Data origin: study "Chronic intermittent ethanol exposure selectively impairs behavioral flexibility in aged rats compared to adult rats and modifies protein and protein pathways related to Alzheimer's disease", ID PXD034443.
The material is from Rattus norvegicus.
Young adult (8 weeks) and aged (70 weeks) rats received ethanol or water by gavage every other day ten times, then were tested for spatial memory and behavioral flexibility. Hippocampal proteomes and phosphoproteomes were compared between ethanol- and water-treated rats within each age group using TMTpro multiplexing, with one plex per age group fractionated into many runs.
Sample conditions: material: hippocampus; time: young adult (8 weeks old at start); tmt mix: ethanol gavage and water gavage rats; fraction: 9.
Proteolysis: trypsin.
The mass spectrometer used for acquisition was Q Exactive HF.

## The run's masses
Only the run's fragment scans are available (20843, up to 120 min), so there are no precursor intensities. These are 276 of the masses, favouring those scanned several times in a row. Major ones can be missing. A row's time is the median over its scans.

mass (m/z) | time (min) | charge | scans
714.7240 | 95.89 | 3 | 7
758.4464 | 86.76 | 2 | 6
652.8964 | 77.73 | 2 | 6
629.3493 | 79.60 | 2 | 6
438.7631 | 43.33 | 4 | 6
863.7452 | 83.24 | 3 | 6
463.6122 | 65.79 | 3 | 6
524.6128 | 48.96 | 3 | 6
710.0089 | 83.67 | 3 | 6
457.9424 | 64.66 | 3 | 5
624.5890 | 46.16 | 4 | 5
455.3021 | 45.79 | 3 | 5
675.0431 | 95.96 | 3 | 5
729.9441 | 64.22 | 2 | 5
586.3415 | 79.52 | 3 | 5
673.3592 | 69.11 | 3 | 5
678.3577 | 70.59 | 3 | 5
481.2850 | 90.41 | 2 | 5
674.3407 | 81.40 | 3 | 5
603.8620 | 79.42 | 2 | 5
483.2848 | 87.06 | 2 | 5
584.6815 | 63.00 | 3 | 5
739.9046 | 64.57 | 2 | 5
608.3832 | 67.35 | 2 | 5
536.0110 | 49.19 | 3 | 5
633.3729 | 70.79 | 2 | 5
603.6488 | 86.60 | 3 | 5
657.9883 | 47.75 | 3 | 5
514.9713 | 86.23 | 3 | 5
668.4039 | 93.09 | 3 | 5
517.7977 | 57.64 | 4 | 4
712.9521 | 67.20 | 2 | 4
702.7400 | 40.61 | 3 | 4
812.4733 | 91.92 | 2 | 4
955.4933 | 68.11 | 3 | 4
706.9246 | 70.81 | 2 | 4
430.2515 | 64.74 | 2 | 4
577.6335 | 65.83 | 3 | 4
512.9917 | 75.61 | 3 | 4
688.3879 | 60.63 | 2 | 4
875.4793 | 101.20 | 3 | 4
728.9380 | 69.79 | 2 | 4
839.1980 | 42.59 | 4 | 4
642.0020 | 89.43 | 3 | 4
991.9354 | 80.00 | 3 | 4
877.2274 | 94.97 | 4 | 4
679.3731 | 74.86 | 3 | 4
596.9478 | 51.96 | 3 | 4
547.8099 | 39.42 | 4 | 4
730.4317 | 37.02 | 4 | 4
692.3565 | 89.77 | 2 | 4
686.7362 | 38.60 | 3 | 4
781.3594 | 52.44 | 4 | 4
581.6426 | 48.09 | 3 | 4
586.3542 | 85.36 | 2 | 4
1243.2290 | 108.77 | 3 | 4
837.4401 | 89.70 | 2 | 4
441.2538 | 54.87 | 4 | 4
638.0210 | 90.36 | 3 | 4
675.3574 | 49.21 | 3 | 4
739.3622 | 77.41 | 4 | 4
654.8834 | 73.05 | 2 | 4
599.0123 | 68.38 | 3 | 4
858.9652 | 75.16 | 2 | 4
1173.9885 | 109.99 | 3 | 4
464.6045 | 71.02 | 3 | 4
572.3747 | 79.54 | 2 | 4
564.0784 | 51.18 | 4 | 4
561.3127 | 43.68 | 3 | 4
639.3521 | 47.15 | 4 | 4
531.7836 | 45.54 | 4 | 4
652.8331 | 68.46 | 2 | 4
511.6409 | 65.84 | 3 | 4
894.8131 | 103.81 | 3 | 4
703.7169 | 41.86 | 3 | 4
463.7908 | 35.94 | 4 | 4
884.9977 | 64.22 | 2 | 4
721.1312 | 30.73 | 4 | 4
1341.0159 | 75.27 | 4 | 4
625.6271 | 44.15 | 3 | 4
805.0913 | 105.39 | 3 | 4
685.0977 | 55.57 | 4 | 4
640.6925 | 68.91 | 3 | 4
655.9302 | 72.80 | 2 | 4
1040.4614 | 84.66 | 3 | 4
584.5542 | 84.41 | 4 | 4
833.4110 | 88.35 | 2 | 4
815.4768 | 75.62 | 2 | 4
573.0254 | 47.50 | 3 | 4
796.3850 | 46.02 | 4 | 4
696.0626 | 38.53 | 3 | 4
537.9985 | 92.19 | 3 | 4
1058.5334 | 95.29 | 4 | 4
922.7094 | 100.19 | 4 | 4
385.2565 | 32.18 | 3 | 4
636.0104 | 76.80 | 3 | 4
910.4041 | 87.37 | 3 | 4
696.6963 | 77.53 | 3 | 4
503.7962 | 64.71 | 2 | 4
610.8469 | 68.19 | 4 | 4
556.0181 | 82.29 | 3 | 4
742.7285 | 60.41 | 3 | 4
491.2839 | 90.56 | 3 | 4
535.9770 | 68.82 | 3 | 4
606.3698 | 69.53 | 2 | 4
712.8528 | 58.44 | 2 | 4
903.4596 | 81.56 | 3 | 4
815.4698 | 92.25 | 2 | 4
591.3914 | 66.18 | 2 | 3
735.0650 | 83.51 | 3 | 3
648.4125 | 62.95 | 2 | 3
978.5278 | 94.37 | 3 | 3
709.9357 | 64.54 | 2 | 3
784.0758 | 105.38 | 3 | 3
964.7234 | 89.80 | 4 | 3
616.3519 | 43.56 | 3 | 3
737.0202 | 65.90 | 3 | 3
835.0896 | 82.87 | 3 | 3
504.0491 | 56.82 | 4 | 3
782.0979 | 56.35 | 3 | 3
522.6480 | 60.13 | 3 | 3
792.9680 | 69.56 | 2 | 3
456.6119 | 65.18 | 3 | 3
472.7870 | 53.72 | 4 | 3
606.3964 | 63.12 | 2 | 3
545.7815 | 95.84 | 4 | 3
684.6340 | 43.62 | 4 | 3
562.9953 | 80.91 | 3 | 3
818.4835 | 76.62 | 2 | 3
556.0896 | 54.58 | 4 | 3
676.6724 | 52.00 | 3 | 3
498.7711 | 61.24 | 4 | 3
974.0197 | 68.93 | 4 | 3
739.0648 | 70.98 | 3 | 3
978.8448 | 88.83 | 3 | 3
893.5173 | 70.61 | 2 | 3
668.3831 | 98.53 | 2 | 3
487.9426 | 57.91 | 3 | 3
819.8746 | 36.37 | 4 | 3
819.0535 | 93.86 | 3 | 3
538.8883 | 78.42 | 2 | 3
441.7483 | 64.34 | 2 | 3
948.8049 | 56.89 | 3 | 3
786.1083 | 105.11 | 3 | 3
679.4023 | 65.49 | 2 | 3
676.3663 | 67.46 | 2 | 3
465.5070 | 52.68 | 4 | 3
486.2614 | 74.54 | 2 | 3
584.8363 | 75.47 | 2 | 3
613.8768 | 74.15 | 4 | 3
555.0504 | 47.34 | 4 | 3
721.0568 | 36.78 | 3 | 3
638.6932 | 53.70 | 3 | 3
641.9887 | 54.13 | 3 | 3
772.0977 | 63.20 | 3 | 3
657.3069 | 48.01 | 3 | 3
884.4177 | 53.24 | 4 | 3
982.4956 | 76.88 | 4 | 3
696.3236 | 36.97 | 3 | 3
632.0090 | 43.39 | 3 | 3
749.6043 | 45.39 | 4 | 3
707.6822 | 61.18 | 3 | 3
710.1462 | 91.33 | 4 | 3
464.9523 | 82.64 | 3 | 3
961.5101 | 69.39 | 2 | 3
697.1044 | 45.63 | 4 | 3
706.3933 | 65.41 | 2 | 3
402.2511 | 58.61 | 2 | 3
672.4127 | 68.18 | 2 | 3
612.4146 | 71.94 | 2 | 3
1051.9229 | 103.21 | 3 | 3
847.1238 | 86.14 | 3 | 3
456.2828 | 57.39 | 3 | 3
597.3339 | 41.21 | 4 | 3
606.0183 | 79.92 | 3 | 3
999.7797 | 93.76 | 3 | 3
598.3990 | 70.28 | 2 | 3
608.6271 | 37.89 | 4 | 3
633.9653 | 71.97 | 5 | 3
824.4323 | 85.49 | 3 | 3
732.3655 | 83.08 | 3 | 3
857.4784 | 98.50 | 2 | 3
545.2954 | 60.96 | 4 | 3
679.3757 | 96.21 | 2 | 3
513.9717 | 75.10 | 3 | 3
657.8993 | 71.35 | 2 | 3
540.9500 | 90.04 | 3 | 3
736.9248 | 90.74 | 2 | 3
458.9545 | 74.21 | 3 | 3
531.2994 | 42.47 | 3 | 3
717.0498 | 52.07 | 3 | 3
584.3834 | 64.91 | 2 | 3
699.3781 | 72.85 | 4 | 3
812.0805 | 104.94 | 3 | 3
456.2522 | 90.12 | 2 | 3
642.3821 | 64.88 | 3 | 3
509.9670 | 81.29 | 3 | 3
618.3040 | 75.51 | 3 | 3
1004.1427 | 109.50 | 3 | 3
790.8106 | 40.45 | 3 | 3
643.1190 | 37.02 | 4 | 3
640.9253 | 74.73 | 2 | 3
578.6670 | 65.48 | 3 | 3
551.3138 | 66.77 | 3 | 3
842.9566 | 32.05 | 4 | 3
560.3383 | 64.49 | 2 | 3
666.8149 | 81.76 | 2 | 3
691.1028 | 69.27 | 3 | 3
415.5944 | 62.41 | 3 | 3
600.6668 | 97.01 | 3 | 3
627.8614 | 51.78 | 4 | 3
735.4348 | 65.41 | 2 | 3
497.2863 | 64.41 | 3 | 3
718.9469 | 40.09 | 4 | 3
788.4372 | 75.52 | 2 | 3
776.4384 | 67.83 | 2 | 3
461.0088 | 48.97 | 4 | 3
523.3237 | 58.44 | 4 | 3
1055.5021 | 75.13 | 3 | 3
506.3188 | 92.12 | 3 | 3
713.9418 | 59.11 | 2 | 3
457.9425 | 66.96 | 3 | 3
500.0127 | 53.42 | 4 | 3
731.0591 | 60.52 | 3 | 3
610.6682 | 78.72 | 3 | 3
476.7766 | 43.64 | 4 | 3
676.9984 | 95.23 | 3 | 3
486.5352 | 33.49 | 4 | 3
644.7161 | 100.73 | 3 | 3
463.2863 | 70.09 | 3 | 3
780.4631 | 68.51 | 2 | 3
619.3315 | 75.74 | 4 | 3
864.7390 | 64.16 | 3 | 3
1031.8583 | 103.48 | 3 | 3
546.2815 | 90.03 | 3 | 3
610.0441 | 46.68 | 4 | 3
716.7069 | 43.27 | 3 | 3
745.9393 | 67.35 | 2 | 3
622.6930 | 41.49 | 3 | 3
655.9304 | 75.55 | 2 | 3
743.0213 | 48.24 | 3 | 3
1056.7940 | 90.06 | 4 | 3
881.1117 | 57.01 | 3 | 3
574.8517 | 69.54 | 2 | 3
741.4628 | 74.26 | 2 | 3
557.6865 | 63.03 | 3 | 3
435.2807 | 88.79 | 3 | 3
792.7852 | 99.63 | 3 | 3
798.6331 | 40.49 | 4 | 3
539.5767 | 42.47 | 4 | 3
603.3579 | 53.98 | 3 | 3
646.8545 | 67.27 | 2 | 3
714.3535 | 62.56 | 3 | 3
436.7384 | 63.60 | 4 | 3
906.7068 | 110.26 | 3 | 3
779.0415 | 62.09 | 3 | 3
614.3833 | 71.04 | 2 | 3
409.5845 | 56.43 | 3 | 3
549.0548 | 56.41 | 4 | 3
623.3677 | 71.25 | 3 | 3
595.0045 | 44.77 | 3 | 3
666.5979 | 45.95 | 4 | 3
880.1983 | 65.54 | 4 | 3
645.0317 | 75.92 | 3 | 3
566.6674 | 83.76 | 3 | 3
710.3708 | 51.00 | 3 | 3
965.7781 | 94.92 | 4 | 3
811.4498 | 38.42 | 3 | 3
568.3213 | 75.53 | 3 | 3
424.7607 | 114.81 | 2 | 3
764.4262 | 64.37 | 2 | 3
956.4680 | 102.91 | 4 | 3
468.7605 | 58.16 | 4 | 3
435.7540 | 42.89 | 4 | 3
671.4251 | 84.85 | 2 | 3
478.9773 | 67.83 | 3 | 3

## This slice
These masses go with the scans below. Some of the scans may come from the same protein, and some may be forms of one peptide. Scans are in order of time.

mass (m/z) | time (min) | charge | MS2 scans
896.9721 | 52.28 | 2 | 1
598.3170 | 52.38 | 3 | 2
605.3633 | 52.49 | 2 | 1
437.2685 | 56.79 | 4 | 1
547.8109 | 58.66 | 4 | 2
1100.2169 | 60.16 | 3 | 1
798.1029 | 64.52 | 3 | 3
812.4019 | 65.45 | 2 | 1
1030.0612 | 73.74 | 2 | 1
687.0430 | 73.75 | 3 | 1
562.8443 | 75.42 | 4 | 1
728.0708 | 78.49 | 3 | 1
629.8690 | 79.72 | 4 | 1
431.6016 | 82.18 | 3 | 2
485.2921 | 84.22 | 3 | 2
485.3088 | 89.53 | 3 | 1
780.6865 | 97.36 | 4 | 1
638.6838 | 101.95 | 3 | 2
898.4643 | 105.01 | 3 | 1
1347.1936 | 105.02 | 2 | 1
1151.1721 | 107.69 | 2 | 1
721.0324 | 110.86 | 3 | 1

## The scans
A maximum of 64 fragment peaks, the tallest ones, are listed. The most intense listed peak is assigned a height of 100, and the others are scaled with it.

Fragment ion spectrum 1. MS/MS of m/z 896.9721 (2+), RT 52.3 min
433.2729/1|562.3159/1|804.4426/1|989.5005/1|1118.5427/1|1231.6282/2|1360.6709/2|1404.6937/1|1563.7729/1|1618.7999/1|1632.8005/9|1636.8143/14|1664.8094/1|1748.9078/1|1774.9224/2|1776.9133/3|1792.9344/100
Assignments:
989.5005 y8
1118.5427 y9
1231.6282 y10
1360.6709 y11
433.2729 b1
562.3159 b2
804.4426 b4
1404.6937 b9
1792.9344 p
Candidate sequences: {"(tmtpro)-QELEQTQNELTR": "90%"}

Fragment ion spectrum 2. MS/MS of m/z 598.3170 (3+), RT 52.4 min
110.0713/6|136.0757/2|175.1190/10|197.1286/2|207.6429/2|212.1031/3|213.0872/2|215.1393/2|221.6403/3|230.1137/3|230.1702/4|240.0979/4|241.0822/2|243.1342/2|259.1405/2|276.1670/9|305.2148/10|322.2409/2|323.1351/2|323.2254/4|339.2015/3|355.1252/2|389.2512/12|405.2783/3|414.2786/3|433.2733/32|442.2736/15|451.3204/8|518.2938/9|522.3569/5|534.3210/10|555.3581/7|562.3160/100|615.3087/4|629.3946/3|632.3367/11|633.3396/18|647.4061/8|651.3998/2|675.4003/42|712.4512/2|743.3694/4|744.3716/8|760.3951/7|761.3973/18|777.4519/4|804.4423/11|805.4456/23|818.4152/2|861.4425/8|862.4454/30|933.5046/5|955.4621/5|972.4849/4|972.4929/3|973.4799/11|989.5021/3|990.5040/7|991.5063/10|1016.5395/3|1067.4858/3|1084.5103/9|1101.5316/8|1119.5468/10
Same neutral mass as scan 1, in a different charge state and at about the same time. The peaks in common include that scan's b1, b2, b4 and y8.
Assignments:
175.1190 y1
276.1670 y2
389.2512 y3
518.2938 y4
632.3367 y5
760.3951 y6
861.4425 y7
989.5021 y8
433.2733 b1
562.3160 b2
675.4003 b3
804.4423 b4
259.1405 y2-NH3
615.3087 y5-NH3
743.3694 y6-NH3
405.2783 a1
534.3210 a2
647.4061 a3
197.1286 int LT-H2O
212.1031 int QT-H2O
215.1393 int LT
230.1137 int QT
243.1342 int EL
305.2148 cleaved tag
Candidate sequences: {"(tmtpro)-QELEQTQNELTR": "99%"}

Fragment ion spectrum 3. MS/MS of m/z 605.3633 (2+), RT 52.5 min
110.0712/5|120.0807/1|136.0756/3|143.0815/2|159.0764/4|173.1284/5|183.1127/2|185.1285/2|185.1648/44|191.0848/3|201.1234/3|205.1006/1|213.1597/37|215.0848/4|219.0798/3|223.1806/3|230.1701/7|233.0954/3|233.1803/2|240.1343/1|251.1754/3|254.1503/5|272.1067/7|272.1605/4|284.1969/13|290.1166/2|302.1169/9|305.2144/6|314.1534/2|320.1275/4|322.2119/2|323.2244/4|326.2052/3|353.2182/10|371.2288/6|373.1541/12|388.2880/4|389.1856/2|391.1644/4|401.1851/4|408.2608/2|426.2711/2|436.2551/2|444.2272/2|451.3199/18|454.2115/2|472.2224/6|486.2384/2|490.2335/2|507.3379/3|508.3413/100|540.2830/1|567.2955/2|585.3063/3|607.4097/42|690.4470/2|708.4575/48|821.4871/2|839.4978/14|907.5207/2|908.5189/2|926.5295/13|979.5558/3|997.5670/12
Assignments:
451.3199 y1
508.3413 y2
607.4097 y3
708.4575 y4
839.4978 y5
926.5295 y6
997.5670 y7
213.1597 b2
284.1969 b3
371.2288 b4
690.4470 y4-H2O
821.4871 y5-H2O
908.5189 y6-H2O
979.5558 y7-H2O
353.2182 b4-H2O
585.3063 b6-H2O
185.1648 a2
159.0764 int AS
173.1284 int TV-CO
183.1127 int TV-H2O
185.1285 int IA
191.0848 int SM-CO
201.1234 int TV
205.1006 int MT-CO
215.0848 int MT-H2O
219.0798 int SM
233.0954 int MT
254.1503 int IAS-H2O
272.1067 int ASM-H2O
272.1605 int IAS
290.1166 int ASM
302.1169 int SMT-H2O
320.1275 int SMT
389.1856 int MTVG
391.1644 int ASMT
305.2144 cleaved tag
Candidate sequences: {"VIASMTVGK(tmtpro)": "99%"}

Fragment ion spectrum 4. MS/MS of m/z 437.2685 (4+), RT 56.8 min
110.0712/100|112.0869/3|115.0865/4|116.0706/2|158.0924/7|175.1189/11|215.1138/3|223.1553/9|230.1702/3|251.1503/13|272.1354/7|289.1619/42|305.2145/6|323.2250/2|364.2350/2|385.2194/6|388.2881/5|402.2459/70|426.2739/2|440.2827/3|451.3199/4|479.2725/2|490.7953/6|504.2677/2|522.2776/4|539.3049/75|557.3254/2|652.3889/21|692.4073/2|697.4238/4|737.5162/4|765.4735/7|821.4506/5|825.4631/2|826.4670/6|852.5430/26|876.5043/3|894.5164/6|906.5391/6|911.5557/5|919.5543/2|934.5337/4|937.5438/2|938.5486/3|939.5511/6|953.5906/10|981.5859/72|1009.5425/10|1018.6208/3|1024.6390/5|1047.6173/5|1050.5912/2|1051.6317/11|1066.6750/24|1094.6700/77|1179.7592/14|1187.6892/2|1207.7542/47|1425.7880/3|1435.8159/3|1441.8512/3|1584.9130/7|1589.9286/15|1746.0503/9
Assignments:
175.1189 y1
289.1619 y3
402.2459 y4
539.3049 y5
652.3889 y6
765.4735 y7
894.5164 y8
1009.5425 y9
737.5162 b1
852.5430 b2
981.5859 b3
1094.6700 b4
1207.7542 b5
158.0924 y1-NH3
215.1138 y2-NH3
272.1354 y3-NH3
385.2194 y4-NH3
522.2776 y5-NH3
876.5043 y8-H2O
953.5906 a3
1066.6750 a4
1179.7592 a5
1746.0503 p
223.1553 int LH-CO
251.1503 int LH
364.2350 int LLH
110.0712 imm(H)
112.0869 imm(R-NH3)
305.2145 cleaved tag
Candidate sequences: {"(tmtpro)-K(tmtpro)DELLHLGGR": "99%"}

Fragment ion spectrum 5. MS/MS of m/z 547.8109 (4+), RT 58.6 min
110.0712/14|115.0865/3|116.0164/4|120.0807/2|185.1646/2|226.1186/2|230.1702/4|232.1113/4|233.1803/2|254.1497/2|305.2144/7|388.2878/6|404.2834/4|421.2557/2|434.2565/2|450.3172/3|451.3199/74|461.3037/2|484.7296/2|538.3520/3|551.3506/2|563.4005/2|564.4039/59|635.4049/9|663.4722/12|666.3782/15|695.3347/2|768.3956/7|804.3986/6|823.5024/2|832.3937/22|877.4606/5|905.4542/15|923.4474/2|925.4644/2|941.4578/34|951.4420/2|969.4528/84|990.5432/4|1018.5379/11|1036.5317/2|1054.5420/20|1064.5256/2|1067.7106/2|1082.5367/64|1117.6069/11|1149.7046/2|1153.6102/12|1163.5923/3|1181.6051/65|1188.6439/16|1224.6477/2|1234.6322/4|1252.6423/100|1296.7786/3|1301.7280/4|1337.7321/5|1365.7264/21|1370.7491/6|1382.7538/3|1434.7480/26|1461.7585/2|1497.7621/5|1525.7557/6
Assignments:
451.3199 y1
564.4039 y2
663.4722 y3
823.5024 y4
434.2565 b1
695.3347 b4
832.3937 b5
969.4528 b6
1082.5367 b7
1181.6051 b8
1252.6423 b9
1365.7264 b10
1525.7557 b11
768.3956 b5-CH4SO
905.4542 b6-CH4SO
951.4420 b6-H2O
1018.5379 b7-CH4SO
1064.5256 b7-H2O
1117.6069 b8-CH4SO
1163.5923 b8-H2O
1188.6439 b9-CH4SO
1234.6322 b9-H2O
1301.7280 b10-CH4SO
1461.7585 b11-CH4SO
804.3986 a5
941.4578 a6
1054.5420 a7
1153.6102 a8
1224.6477 a9
1337.7321 a10
1497.7621 a11
421.2557 int HIVA
110.0712 imm(H)
305.2144 cleaved tag
Candidate sequences: {"(tmtpro)-EM(ox)GGHHIVALC(cam)VLK(tmtpro)": "99%"}

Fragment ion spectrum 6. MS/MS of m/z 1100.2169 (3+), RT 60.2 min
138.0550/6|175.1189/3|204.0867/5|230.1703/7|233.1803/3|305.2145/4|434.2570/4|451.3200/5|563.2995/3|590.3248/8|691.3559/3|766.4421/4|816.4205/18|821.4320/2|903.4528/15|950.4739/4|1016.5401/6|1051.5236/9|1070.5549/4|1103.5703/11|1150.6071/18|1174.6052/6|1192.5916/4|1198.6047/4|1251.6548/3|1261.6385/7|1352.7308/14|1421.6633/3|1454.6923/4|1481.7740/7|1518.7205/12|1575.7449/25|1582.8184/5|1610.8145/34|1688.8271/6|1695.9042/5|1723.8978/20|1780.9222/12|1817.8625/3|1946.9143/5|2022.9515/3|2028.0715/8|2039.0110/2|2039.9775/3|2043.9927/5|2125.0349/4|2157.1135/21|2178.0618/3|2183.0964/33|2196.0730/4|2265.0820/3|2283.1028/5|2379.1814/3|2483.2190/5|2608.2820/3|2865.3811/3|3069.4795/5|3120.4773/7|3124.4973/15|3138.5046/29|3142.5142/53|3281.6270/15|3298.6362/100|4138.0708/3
Assignments:
175.1189 y1
590.3248 y6
816.4205 y8
903.4528 y9
1016.5401 y10
1103.5703 y11
1174.6052 y12
1261.6385 y13
1421.6633 y14
1518.7205 y15
1575.7449 y16
1688.8271 y17
1817.8625 y18
1946.9143 y19
2608.2820 y23
2865.3811 y25
434.2570 b1
563.2995 b2
691.3559 b3
1352.7308 b7
1481.7740 b8
1610.8145 b9
1723.8978 b10
1780.9222 b11
2125.0349 b14
2196.0730 b15
2283.1028 b16
1198.6047 b17^2+
2483.2190 b18
3124.4973 b25
2178.0618 b15-H2O
2265.0820 b16-H2O
2379.1814 b17-NH3
1582.8184 a9
1695.9042 a10
3298.6362 p
305.2145 cleaved tag
Candidate sequences: {"(tmtpro)-EEQGK(tmtpro)GDEEIGPC(cam)SASLSPEGTGVTR": "99%"}

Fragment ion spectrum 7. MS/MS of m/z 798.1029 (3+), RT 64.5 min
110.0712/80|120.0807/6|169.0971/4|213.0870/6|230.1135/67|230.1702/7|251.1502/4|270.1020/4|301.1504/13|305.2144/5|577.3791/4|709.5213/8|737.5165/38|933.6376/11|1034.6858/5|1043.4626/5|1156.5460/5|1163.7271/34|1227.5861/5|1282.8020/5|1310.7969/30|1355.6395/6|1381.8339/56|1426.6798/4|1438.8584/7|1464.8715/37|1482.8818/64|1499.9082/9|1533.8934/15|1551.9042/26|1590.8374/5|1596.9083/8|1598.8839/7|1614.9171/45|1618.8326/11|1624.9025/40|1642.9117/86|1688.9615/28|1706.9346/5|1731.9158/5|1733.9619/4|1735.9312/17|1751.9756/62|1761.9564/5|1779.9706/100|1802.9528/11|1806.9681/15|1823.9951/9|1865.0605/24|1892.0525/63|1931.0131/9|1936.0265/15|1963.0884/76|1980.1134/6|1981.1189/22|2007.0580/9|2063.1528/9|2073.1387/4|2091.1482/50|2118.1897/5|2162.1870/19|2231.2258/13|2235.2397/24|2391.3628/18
Assignments:
230.1135 y2
301.1504 y3
737.5165 b1
933.6376 b3
1034.6858 b4
1163.7271 b5
1310.7969 b6
1381.8339 b7
1482.8818 b8
1642.9117 b9
1779.9706 b10
213.0870 y2-NH3
1464.8715 b8-H2O
1624.9025 b9-H2O
1761.9564 b10-H2O
709.5213 a1
1282.8020 a6
1614.9171 a9
1751.9756 a10
169.0971 int AP
251.1502 int HL
110.0712 imm(H)
120.0807 imm(F)
305.2144 cleaved tag
Candidate sequences: {"(tmtpro)-K(tmtpro)PVTEFATC(cam)HLAQAPN": "99%"}

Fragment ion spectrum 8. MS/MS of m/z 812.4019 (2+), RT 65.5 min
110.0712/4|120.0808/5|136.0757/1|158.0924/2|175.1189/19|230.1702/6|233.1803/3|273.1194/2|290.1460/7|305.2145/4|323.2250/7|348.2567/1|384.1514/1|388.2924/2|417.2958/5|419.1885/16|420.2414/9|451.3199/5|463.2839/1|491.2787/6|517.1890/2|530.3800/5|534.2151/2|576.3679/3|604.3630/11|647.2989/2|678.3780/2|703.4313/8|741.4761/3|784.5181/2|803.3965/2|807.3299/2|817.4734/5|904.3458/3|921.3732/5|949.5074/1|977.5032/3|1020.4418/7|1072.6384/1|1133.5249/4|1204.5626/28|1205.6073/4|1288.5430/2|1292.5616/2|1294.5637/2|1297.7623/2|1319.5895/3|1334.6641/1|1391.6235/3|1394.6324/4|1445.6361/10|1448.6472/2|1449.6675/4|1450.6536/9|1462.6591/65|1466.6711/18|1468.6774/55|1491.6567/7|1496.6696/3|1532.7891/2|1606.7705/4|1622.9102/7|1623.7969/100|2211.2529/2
Assignments:
175.1189 y1
290.1460 y2
419.1885 y3
534.2151 y4
647.2989 y5
807.3299 y6
921.3732 y7
1020.4418 y8
1133.5249 y9
1204.5626 y10
420.2414 b1
491.2787 b2
604.3630 b3
703.4313 b4
817.4734 b5
977.5032 b6
1205.6073 b8
1334.6641 b9
158.0924 y1-NH3
273.1194 y2-NH3
517.1890 y4-NH3
904.3458 y7-NH3
463.2839 a2
576.3679 a3
949.5074 a6
803.3965 p-H2O^2+
1623.7969 p
305.2145 cleaved tag
Candidate sequences: {"(tmtpro)-DAIVNC(cam)LDEDR": "99%"}

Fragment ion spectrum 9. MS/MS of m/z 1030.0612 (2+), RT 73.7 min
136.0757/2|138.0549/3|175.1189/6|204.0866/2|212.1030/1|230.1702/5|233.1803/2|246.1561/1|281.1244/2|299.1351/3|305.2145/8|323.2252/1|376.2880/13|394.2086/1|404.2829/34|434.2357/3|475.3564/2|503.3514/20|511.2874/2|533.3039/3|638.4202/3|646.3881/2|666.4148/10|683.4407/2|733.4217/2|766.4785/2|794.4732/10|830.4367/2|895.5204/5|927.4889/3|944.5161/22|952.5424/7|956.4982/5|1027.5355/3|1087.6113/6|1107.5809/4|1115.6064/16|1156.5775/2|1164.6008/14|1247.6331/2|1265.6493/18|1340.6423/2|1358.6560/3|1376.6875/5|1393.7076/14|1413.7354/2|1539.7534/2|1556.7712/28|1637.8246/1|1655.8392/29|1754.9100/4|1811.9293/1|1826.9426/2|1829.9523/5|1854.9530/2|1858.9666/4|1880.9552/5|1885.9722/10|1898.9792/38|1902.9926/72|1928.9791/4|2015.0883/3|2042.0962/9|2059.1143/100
Assignments:
175.1189 y1
246.1561 y2
434.2357 y4
533.3039 y5
646.3881 y6
733.4217 y7
944.5161 y9
1107.5809 y10
1164.6008 y11
1265.6493 y12
1393.7076 y13
1556.7712 y14
1655.8392 y15
404.2829 b1
503.3514 b2
666.4148 b3
794.4732 b4
895.5204 b5
952.5424 b6
1115.6064 b7
1413.7354 b10
830.4367 y8-NH3
927.4889 y9-NH3
1247.6331 y12-H2O
1376.6875 y13-NH3
1539.7534 y14-NH3
1637.8246 y15-H2O
376.2880 a1
475.3564 a2
638.4202 a3
766.4785 a4
1087.6113 a7
2059.1143 p
212.1030 int PN
281.1244 int PNS-H2O
299.1351 int PNS
511.2874 int PNSIV
136.0757 imm(Y)
305.2145 cleaved tag
Candidate sequences: {"(tmtpro)-VVYQTGYPNSIVSTAR": "99%"}

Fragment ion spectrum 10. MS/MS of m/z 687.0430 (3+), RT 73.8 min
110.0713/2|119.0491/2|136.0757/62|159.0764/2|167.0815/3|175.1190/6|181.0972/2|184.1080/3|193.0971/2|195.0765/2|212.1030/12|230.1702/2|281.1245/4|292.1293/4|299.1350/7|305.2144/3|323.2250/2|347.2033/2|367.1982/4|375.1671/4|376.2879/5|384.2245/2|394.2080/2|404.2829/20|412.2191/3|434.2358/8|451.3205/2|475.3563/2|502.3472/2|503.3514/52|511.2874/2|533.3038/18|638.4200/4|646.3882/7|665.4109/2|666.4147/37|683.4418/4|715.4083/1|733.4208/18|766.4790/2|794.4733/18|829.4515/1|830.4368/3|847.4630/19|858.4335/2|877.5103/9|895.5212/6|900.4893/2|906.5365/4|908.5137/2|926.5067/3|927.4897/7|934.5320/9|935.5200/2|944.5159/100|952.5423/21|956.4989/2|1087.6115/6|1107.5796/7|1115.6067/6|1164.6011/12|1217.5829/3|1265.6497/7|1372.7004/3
The same neutral mass as scan 9, in a different charge state and at about the same time. Recurring here: that scan's y4, y5, y6, y7, y9, y10, y11 and y12.
Assignments:
175.1190 y1
347.2033 y3
434.2358 y4
533.3038 y5
646.3882 y6
733.4208 y7
847.4630 y8
944.5159 y9
1107.5796 y10
1164.6011 y11
1265.6497 y12
404.2829 b1
503.3514 b2
666.4147 b3
794.4733 b4
895.5212 b5
952.5423 b6
1115.6067 b7
715.4083 y7-H2O
829.4515 y8-H2O
830.4368 y8-NH3
926.5067 y9-H2O
927.4897 y9-NH3
877.5103 b5-H2O
934.5320 b6-H2O
935.5200 b6-NH3
376.2879 a1
475.3563 a2
638.4200 a3
766.4790 a4
1087.6115 a7
159.0764 int TG
184.1080 int PN-CO
212.1030 int PN
281.1245 int PNS-H2O
292.1293 int YQ
299.1350 int PNS
375.1671 int YPN
412.2191 int PNSI
511.2874 int PNSIV
136.0757 imm(Y)
305.2144 cleaved tag
Candidate sequences: {"(tmtpro)-VVYQTGYPNSIVSTAR": "99%"}

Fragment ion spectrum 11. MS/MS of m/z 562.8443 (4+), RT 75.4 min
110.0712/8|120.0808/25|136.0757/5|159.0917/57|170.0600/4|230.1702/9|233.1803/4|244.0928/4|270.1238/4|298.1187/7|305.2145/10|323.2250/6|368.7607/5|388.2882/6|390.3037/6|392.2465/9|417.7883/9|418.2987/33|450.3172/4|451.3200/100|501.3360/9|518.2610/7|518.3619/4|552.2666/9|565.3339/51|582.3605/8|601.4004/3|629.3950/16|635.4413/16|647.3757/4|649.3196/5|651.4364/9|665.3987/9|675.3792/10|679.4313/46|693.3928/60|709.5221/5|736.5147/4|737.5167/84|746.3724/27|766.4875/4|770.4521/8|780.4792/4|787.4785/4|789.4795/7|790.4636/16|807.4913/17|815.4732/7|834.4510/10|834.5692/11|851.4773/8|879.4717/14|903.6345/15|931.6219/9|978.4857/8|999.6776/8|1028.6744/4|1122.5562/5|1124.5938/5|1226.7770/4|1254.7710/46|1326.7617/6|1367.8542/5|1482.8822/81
Assignments:
451.3200 y1
635.4413 y3
766.4875 y4
737.5167 b1
834.5692 b2
417.7883 b2^2+
931.6219 b3
1028.6744 b4
1254.7710 b6
1367.8542 b7
1482.8822 b8
709.5221 a1
903.6345 a3
1226.7770 a6
518.2610 int PPPPE
552.2666 int PPELD
649.3196 int PPPELD
305.2145 cleaved tag
Candidate sequences: {"(tmtpro)-K(tmtpro)PPPPELDMAIK(tmtpro)": "99%"}

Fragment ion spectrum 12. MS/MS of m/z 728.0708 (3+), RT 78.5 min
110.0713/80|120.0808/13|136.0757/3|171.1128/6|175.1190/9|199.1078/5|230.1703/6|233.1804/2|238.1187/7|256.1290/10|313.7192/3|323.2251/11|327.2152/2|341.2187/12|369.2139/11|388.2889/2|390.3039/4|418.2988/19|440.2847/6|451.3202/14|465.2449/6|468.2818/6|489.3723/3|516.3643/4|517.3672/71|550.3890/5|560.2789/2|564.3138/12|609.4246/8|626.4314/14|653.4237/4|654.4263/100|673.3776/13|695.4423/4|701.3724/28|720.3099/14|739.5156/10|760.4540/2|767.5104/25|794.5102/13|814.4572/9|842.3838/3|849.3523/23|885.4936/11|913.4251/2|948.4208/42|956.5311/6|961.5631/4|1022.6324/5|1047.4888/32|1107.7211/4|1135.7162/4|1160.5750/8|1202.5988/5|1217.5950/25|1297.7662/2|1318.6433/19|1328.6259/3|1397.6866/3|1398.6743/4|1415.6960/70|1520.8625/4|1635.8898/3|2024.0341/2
Assignments:
175.1190 y1
560.2789 y4
720.3099 y5
849.3523 y6
948.4208 y7
1047.4888 y8
1160.5750 y9
1217.5950 y10
1318.6433 y11
1415.6960 y12
418.2988 b1
517.3672 b2
654.4263 b3
767.5104 b4
1022.6324 b7
1135.7162 b8
1397.6866 y12-H2O
1398.6743 y12-NH3
390.3039 a1
489.3723 a2
626.4314 a3
739.5156 a4
1107.7211 a8
171.1128 int GL
199.1078 int PT
238.1187 int PTG-H2O
256.1290 int PTG
369.2139 int IPTG
468.2818 int PTGLV
110.0713 imm(H)
Candidate sequences: {"(tmtpro)-LVHIPTGLVVEC(cam)QQER": "99%"}

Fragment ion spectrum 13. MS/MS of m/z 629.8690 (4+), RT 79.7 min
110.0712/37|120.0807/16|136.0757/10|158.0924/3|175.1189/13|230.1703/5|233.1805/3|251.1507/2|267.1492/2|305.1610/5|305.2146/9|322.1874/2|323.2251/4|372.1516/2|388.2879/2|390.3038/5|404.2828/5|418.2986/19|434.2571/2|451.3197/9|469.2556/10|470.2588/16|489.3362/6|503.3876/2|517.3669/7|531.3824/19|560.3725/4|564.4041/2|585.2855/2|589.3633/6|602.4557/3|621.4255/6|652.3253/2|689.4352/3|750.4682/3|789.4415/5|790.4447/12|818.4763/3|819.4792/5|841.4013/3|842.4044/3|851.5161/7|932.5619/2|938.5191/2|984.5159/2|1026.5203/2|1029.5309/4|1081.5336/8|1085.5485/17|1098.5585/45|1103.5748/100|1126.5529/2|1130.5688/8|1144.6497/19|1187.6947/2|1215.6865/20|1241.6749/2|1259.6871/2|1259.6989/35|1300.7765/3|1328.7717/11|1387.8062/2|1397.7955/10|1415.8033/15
Assignments:
451.3197 y1
564.4041 y2
621.4255 y3
750.4682 y4
851.5161 y5
1144.6497 b4
1215.6865 b5
1328.7717 b6
1415.8033 b7
1397.7955 b7-H2O
1187.6947 a5
1300.7765 a6
1387.8062 a7
110.0712 imm(H)
136.0757 imm(Y)
305.2146 cleaved tag
Candidate sequences: {"(tmtpro)-K(tmtpro)YEDAISHLTEGLK(tmtpro)": "99%"}

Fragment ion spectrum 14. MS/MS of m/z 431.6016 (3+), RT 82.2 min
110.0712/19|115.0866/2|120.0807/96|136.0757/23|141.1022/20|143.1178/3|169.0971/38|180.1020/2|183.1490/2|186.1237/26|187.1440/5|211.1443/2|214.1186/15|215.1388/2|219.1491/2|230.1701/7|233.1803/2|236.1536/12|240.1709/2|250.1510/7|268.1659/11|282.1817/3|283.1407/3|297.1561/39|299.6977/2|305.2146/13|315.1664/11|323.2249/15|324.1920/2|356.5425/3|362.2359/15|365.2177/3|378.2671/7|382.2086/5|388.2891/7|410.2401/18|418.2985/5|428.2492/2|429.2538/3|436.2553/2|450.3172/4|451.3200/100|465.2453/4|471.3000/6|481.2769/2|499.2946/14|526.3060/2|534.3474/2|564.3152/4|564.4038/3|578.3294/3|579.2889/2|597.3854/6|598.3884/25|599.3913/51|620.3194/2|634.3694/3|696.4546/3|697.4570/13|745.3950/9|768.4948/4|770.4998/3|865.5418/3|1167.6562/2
Assignments:
451.3200 y1
598.3884 y2
299.6977 y2^2+
697.4570 y3
768.4948 y4
865.5418 y5
214.1186 b2
315.1664 b3
428.2492 b4
297.1561 b3-H2O
410.2401 b4-H2O
578.3294 b6-H2O
186.1237 a2
141.1022 int PA-CO
169.0971 int PA
183.1490 int LP-CO
187.1440 int TL-CO
211.1443 int LP
215.1388 int TL
268.1659 int PAV
282.1817 int LPA
120.0807 imm(F)
305.2146 cleaved tag
Candidate sequences: {"NVTLPAVFK(tmtpro)": "99%"}

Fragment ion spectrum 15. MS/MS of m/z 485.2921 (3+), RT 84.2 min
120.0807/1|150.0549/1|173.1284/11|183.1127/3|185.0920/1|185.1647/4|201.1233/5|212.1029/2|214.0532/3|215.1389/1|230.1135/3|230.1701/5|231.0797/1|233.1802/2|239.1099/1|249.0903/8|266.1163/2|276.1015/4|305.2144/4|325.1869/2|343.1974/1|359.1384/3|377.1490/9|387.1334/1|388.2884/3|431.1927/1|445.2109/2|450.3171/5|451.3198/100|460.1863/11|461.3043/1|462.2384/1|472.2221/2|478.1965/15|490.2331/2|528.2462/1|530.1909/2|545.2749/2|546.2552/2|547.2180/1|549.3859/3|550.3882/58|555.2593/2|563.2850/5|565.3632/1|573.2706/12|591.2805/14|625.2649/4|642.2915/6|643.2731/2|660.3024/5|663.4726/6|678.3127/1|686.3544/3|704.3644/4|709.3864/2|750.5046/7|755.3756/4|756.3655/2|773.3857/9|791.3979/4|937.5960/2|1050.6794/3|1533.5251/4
Assignments:
451.3198 y1
550.3882 y2
663.4726 y3
750.5046 y4
249.0903 b2
377.1490 b3
478.1965 b4
591.2805 b5
704.3644 b6
791.3979 b7
185.0920 b2-CH4SO
231.0797 b2-H2O
359.1384 b3-H2O
460.1863 b4-H2O
573.2706 b5-H2O
686.3544 b6-H2O
773.3857 b7-H2O
563.2850 a5
173.1284 int LS-CO
183.1127 int LS-H2O
201.1233 int LS
212.1029 int QT-H2O
215.1389 int TL
230.1135 int QT
276.1015 int M(ox)Q
325.1869 int QTL-H2O
343.1974 int QTL
490.2331 int M(ox)QTL
305.2144 cleaved tag
Candidate sequences: {"TM(ox)QTLLSLVK(tmtpro)": "99%"}

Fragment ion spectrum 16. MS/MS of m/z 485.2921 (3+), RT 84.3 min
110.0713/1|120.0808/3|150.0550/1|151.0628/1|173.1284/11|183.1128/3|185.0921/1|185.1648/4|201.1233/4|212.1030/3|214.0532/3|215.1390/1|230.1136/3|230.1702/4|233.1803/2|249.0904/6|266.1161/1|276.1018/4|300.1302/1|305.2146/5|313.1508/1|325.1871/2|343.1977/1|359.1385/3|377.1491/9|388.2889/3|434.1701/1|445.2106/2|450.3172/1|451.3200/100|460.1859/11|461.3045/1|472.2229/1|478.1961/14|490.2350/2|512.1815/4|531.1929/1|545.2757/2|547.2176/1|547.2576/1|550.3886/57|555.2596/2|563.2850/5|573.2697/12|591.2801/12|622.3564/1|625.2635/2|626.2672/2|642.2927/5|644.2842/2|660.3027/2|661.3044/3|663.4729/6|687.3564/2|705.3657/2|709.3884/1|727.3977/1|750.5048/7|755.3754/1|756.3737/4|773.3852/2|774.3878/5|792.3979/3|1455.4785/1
The same precursor as scan 15 and at about the same time. Shared peaks include scan 15's b2, b3, b4, b5, y1, y2, y3 and y4.
Assignments:
451.3200 y1
550.3886 y2
663.4729 y3
750.5048 y4
249.0904 b2
377.1491 b3
478.1961 b4
591.2801 b5
185.0921 b2-CH4SO
313.1508 b3-CH4SO
359.1385 b3-H2O
460.1859 b4-H2O
573.2697 b5-H2O
727.3977 b7-CH4SO
773.3852 b7-H2O
563.2850 a5
173.1284 int LS-CO
183.1128 int LS-H2O
201.1233 int LS
212.1030 int QT-H2O
215.1390 int TL
230.1136 int QT
276.1018 int M(ox)Q
325.1871 int QTL-H2O
343.1977 int QTL
490.2350 int M(ox)QTL
305.2146 cleaved tag
Candidate sequences: {"TM(ox)QTLLSLVK(tmtpro)": "99%"}

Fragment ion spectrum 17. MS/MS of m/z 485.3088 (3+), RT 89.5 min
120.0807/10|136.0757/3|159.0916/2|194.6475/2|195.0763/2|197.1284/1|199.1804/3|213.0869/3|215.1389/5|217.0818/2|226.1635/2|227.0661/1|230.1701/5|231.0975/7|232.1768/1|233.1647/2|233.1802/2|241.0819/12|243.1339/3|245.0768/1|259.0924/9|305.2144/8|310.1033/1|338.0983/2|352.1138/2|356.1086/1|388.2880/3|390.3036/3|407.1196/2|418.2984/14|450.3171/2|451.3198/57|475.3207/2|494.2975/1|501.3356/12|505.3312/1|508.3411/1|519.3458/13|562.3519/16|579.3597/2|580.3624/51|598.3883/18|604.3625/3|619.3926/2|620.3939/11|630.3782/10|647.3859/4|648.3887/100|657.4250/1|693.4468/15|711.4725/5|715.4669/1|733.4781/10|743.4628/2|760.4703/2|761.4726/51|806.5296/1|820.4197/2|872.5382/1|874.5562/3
Assignments:
451.3198 y1
226.1635 y1^2+
580.3624 y2
693.4468 y3
806.5296 y4
418.2984 b1
519.3458 b2
648.3887 b3
761.4726 b4
874.5562 b5
562.3519 y2-H2O
501.3356 b2-H2O
630.3782 b3-H2O
743.4628 b4-H2O
390.3036 a1
620.3939 a3
733.4781 a4
213.0869 int TE-H2O
215.1389 int EL-CO
231.0975 int TE
243.1339 int EL
305.2144 cleaved tag
Candidate sequences: {"(tmtpro)-LTELLEK(tmtpro)": "99%"}

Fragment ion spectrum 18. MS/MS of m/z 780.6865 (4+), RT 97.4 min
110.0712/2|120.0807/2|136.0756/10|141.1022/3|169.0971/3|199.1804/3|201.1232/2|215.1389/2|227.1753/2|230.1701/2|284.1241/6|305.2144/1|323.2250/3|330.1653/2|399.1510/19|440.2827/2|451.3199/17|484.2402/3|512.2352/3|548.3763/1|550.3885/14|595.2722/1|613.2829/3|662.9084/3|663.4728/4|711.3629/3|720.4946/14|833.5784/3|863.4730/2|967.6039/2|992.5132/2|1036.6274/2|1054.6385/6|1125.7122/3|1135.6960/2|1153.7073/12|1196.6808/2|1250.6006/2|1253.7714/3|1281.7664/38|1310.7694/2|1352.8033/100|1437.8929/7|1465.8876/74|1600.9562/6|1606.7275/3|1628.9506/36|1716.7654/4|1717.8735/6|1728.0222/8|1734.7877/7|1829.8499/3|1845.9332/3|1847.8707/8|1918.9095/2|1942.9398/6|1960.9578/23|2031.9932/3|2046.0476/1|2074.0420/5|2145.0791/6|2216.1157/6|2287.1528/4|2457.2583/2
Assignments:
451.3199 y1
550.3885 y2
663.4728 y3
720.4946 y4
833.5784 y5
1717.8735 b12
1845.9332 b13
1960.9578 b14
2074.0420 b15
2145.0791 b16
2216.1157 b17
2287.1528 b18
2457.2583 b20
1942.9398 b14-H2O
2046.0476 a15
110.0712 imm(H)
136.0756 imm(Y)
305.2144 cleaved tag
Candidate sequences: {"(tmtpro)-ILQNSHGIEEEYQDLAAALGLVK(tmtpro)": "99%"}

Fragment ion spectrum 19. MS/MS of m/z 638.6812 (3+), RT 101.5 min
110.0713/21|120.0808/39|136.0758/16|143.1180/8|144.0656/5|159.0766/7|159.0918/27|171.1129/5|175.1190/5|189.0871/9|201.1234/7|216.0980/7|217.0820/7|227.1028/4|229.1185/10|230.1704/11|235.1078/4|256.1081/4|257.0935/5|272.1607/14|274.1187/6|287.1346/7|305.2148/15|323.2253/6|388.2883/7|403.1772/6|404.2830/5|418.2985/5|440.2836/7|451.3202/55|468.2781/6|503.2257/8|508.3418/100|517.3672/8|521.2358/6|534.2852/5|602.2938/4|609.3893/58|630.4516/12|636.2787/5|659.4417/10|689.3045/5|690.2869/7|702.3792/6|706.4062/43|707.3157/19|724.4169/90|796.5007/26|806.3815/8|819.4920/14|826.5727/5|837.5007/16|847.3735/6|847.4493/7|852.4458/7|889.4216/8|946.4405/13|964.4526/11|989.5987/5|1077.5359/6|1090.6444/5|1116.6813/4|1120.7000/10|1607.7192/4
Assignments:
451.3202 y1
508.3418 y2
609.3893 y3
724.4169 y4
837.5007 y5
274.1187 b2
636.2787 b5
707.3157 b6
806.3815 b7
964.4526 b9
1077.5359 b10
706.4062 y4-H2O
819.4920 y5-H2O
989.5987 y7-H2O
1090.6444 y8-H2O
256.1081 b2-H2O
403.1772 b3-H2O
689.3045 b6-H2O
690.2869 b6-NH3
889.4216 b8-H2O
946.4405 b9-H2O
143.1180 int AV-CO
159.0766 int TG
171.1129 int AV
189.0871 int DT-CO
201.1234 int VT
216.0980 int SQ
217.0820 int DT
229.1185 int ID
235.1078 int SF
272.1607 int AVT
287.1346 int SQA
120.0808 imm(F)
159.0918 imm(W)
305.2148 cleaved tag
Candidate sequences: {"WSFSQAVTGLIDTGK(tmtpro)": "99%"}

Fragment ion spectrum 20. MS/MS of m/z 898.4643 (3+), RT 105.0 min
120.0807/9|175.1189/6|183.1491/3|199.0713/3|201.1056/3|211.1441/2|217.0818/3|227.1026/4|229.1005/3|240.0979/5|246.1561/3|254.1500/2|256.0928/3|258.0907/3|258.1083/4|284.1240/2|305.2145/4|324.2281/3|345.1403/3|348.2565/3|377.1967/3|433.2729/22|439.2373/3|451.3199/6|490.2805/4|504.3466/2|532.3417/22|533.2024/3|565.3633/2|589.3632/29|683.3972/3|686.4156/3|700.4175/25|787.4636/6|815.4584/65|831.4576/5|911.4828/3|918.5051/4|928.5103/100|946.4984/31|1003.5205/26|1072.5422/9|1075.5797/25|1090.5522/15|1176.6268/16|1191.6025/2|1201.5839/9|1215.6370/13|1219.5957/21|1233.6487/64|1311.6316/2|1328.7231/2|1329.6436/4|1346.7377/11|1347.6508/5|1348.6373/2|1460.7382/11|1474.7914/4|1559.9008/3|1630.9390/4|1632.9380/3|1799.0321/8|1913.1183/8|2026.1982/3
Assignments:
175.1189 y1
246.1561 y2
377.1967 y3
490.2805 y4
700.4175 y6
831.4576 y7
928.5103 y8
1075.5797 y9
1176.6268 y10
1233.6487 y11
1346.7377 y12
1474.7914 y13
433.2729 b1
532.3417 b2
589.3632 b3
686.4156 b4
815.4584 b5
946.4984 b6
1003.5205 b7
1090.5522 b8
1219.5957 b9
1347.6508 b10
1460.7382 b11
683.3972 y6-NH3
911.4828 y8-NH3
1215.6370 y11-H2O
1328.7231 y12-H2O
1072.5422 b8-H2O
1201.5839 b9-H2O
1329.6436 b10-H2O
504.3466 a2
787.4636 a5
918.5051 a6
1191.6025 a9
183.1491 int PI-CO
199.0713 int SE-H2O
201.1056 int PM-CO
211.1441 int PI
217.0818 int SE
227.1026 int PE
229.1005 int PM
240.0979 int EQ-H2O
254.1500 int VGP
258.1083 int EQ
284.1240 int GPE
324.2281 int PIL
345.1403 int SEQ
439.2373 int PMPI
120.0807 imm(F)
305.2145 cleaved tag
Candidate sequences: {"(tmtpro)-QVGPEMGSEQLGTFPMPILMAR": "99%"}

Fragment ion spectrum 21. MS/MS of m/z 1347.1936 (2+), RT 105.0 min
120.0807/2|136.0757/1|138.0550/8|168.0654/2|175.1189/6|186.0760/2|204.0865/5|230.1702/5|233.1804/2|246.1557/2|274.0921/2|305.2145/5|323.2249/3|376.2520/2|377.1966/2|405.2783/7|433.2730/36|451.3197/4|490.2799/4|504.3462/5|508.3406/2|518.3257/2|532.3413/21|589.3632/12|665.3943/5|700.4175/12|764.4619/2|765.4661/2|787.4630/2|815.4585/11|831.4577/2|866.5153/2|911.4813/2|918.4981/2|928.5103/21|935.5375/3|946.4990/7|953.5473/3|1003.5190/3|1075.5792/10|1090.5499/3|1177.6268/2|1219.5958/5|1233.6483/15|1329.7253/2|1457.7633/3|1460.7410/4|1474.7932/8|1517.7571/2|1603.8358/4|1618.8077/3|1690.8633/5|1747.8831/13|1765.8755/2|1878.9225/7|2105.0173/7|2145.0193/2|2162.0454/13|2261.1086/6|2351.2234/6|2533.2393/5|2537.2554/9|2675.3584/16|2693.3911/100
Same neutral mass as scan 20, in a different charge state and at about the same time. Shared peaks include that scan's y3, y4, y6, y7, y8, y9, y11 and y13.
Assignments:
175.1189 y1
246.1557 y2
377.1966 y3
490.2799 y4
700.4175 y6
831.4577 y7
928.5103 y8
1075.5792 y9
1233.6483 y11
1474.7932 y13
1603.8358 y14
1690.8633 y15
1747.8831 y16
1878.9225 y17
2105.0173 y19
2162.0454 y20
2261.1086 y21
433.2730 b1
532.3413 b2
589.3632 b3
815.4585 b5
946.4990 b6
1003.5190 b7
1090.5499 b8
1219.5958 b9
1460.7410 b11
1517.7571 b12
1618.8077 b13
1765.8755 b14
911.4813 y8-NH3
1457.7633 y13-NH3
2145.0193 y20-NH3
405.2783 a1
504.3462 a2
787.4630 a5
918.4981 a6
2693.3911 p
120.0807 imm(F)
305.2145 cleaved tag
Candidate sequences: {"(tmtpro)-QVGPEMGSEQLGTFPMPILMAR": "99%"}

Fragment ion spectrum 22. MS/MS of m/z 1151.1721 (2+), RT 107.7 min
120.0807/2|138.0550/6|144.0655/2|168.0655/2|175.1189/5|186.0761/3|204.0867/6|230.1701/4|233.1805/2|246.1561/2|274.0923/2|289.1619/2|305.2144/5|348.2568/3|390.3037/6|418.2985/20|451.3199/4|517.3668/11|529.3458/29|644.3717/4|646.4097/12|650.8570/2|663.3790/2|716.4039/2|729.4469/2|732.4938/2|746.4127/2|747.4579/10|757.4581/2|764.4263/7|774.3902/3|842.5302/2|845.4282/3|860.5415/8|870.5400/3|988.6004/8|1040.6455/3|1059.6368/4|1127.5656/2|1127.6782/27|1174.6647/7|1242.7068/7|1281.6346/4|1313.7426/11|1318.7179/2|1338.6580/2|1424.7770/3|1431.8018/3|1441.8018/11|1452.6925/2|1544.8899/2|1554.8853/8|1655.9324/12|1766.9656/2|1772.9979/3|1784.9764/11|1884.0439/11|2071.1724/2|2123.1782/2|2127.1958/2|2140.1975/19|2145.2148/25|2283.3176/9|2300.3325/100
Assignments:
175.1189 y1
246.1561 y2
529.3458 y5
644.3717 y6
757.4581 y7
870.5400 y8
1040.6455 y10
1127.6782 y11
1242.7068 y12
1313.7426 y13
1441.8018 y14
1554.8853 y15
1655.9324 y16
1784.9764 y17
1884.0439 y18
418.2985 b1
517.3668 b2
646.4097 b3
747.4579 b4
860.5415 b5
988.6004 b6
1059.6368 b7
1174.6647 b8
1318.7179 b10
1431.8018 b11
1544.8899 b12
1772.9979 b14
1424.7770 y14-NH3
1766.9656 y17-H2O
729.4469 b4-H2O
842.5302 b5-H2O
390.3037 a1
305.2144 cleaved tag
Candidate sequences: {"(tmtpro)-LVETLQADSGLLLDALVAR": "99%"}

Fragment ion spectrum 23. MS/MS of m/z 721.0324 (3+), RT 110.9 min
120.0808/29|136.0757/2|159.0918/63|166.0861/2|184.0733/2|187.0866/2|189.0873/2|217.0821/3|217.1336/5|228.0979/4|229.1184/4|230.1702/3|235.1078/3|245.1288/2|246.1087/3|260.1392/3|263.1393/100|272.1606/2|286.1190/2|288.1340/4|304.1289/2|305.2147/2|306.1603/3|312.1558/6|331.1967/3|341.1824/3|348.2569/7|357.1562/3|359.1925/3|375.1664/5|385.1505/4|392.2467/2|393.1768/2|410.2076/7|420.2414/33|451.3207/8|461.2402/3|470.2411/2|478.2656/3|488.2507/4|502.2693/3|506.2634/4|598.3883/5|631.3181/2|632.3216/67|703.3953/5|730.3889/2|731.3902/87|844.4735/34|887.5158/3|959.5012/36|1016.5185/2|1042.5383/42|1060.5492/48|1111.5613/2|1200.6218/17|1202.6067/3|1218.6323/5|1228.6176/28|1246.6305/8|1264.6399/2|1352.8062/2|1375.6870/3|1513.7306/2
Assignments:
166.0861 y1
263.1393 y2
410.2076 y3
420.2414 b1
632.3216 b3
731.3902 b4
844.4735 b5
959.5012 b6
1060.5492 b7
1246.6305 b8
245.1288 y2-H2O
1042.5383 b7-H2O
1228.6176 b8-H2O
1375.6870 b9-H2O
392.2467 a1
703.3953 a4
1218.6323 a8
189.0873 int DT-CO
217.0821 int DT
228.0979 int SSA-H2O
229.1184 int LD
235.1078 int FS
246.1087 int SSA
260.1392 int TW-CO
272.1606 int SAL
288.1340 int TW
312.1558 int PDV
359.1925 int SSAL
393.1768 int FSSA
120.0808 imm(F)
159.0918 imm(W)
305.2147 cleaved tag
Candidate sequences: {"(tmtpro)-DPDVLDTWFSSALFPF": "99%"}

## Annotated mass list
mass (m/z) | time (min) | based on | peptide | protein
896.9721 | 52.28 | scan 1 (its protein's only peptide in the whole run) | (tmtpro)-QELEQTQNELTR | Kif3b (rests on one peptide)
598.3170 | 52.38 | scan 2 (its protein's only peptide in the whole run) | (tmtpro)-QELEQTQNELTR | Kif3b (rests on one peptide)
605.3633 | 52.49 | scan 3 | VIASMTVGK(tmtpro) | Ap1b1
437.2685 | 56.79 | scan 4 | (tmtpro)-K(tmtpro)DELLHLGGR | Skic3
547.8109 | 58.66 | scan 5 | (tmtpro)-EM(ox)GGHHIVALC(cam)VLK(tmtpro) | Hprt1
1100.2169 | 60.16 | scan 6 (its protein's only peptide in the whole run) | (tmtpro)-EEQGK(tmtpro)GDEEIGPC(cam)SASLSPEGTGVTR | Lrba (rests on one peptide)
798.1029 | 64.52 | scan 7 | (tmtpro)-K(tmtpro)PVTEFATC(cam)HLAQAPN | Signal recognition particle receptor subunit beta (Q7TP24)
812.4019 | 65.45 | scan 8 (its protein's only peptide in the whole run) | (tmtpro)-DAIVNC(cam)LDEDR | Micall1 (rests on one peptide)
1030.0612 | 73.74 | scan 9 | (tmtpro)-VVYQTGYPNSIVSTAR | Skic3
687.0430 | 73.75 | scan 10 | (tmtpro)-VVYQTGYPNSIVSTAR | Skic3
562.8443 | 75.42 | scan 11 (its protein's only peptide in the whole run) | (tmtpro)-K(tmtpro)PPPPELDMAIK(tmtpro) | C2h1orf52 (rests on one peptide)
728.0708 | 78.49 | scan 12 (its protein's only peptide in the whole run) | (tmtpro)-LVHIPTGLVVEC(cam)QQER | Mtrf1 (rests on one peptide)
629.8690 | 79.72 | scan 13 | (tmtpro)-K(tmtpro)YEDAISHLTEGLK(tmtpro) | Skic3
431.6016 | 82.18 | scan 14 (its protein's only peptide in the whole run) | NVTLPAVFK(tmtpro) | Rpl4 (rests on one peptide)
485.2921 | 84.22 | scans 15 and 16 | TM(ox)QTLLSLVK(tmtpro) | Hprt1
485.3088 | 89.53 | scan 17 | (tmtpro)-LTELLEK(tmtpro) | Skic3
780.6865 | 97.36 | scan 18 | (tmtpro)-ILQNSHGIEEEYQDLAAALGLVK(tmtpro) | Arhgef2
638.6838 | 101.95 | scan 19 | WSFSQAVTGLIDTGK(tmtpro) | Skic3
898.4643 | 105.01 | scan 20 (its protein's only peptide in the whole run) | (tmtpro)-QVGPEMGSEQLGTFPMPILMAR | Miga2 (rests on one peptide)
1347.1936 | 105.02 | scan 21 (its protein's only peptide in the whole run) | (tmtpro)-QVGPEMGSEQLGTFPMPILMAR | Miga2 (rests on one peptide)
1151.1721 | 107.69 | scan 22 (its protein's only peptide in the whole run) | (tmtpro)-LVETLQADSGLLLDALVAR | Nol3 (rests on one peptide)
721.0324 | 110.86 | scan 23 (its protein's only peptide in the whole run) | (tmtpro)-DPDVLDTWFSSALFPF | Vars2 (rests on one peptide)

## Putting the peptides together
- Scans 4, 9, 10, 13, 17 and 19: 5 peptides of SKI3 subunit of superkiller complex (Skic3, D3ZL50). These scans cover residues 287-300, 755-764, 803-809, 1326-1340 and 1507-1522 of its 1563 residues.
- Scans 5, 15 and 16: 2 peptides of Hypoxanthine-guanine phosphoribosyltransferase (Hprt1, P27605). These scans cover residues 56-69 and 142-151 of its 218 residues.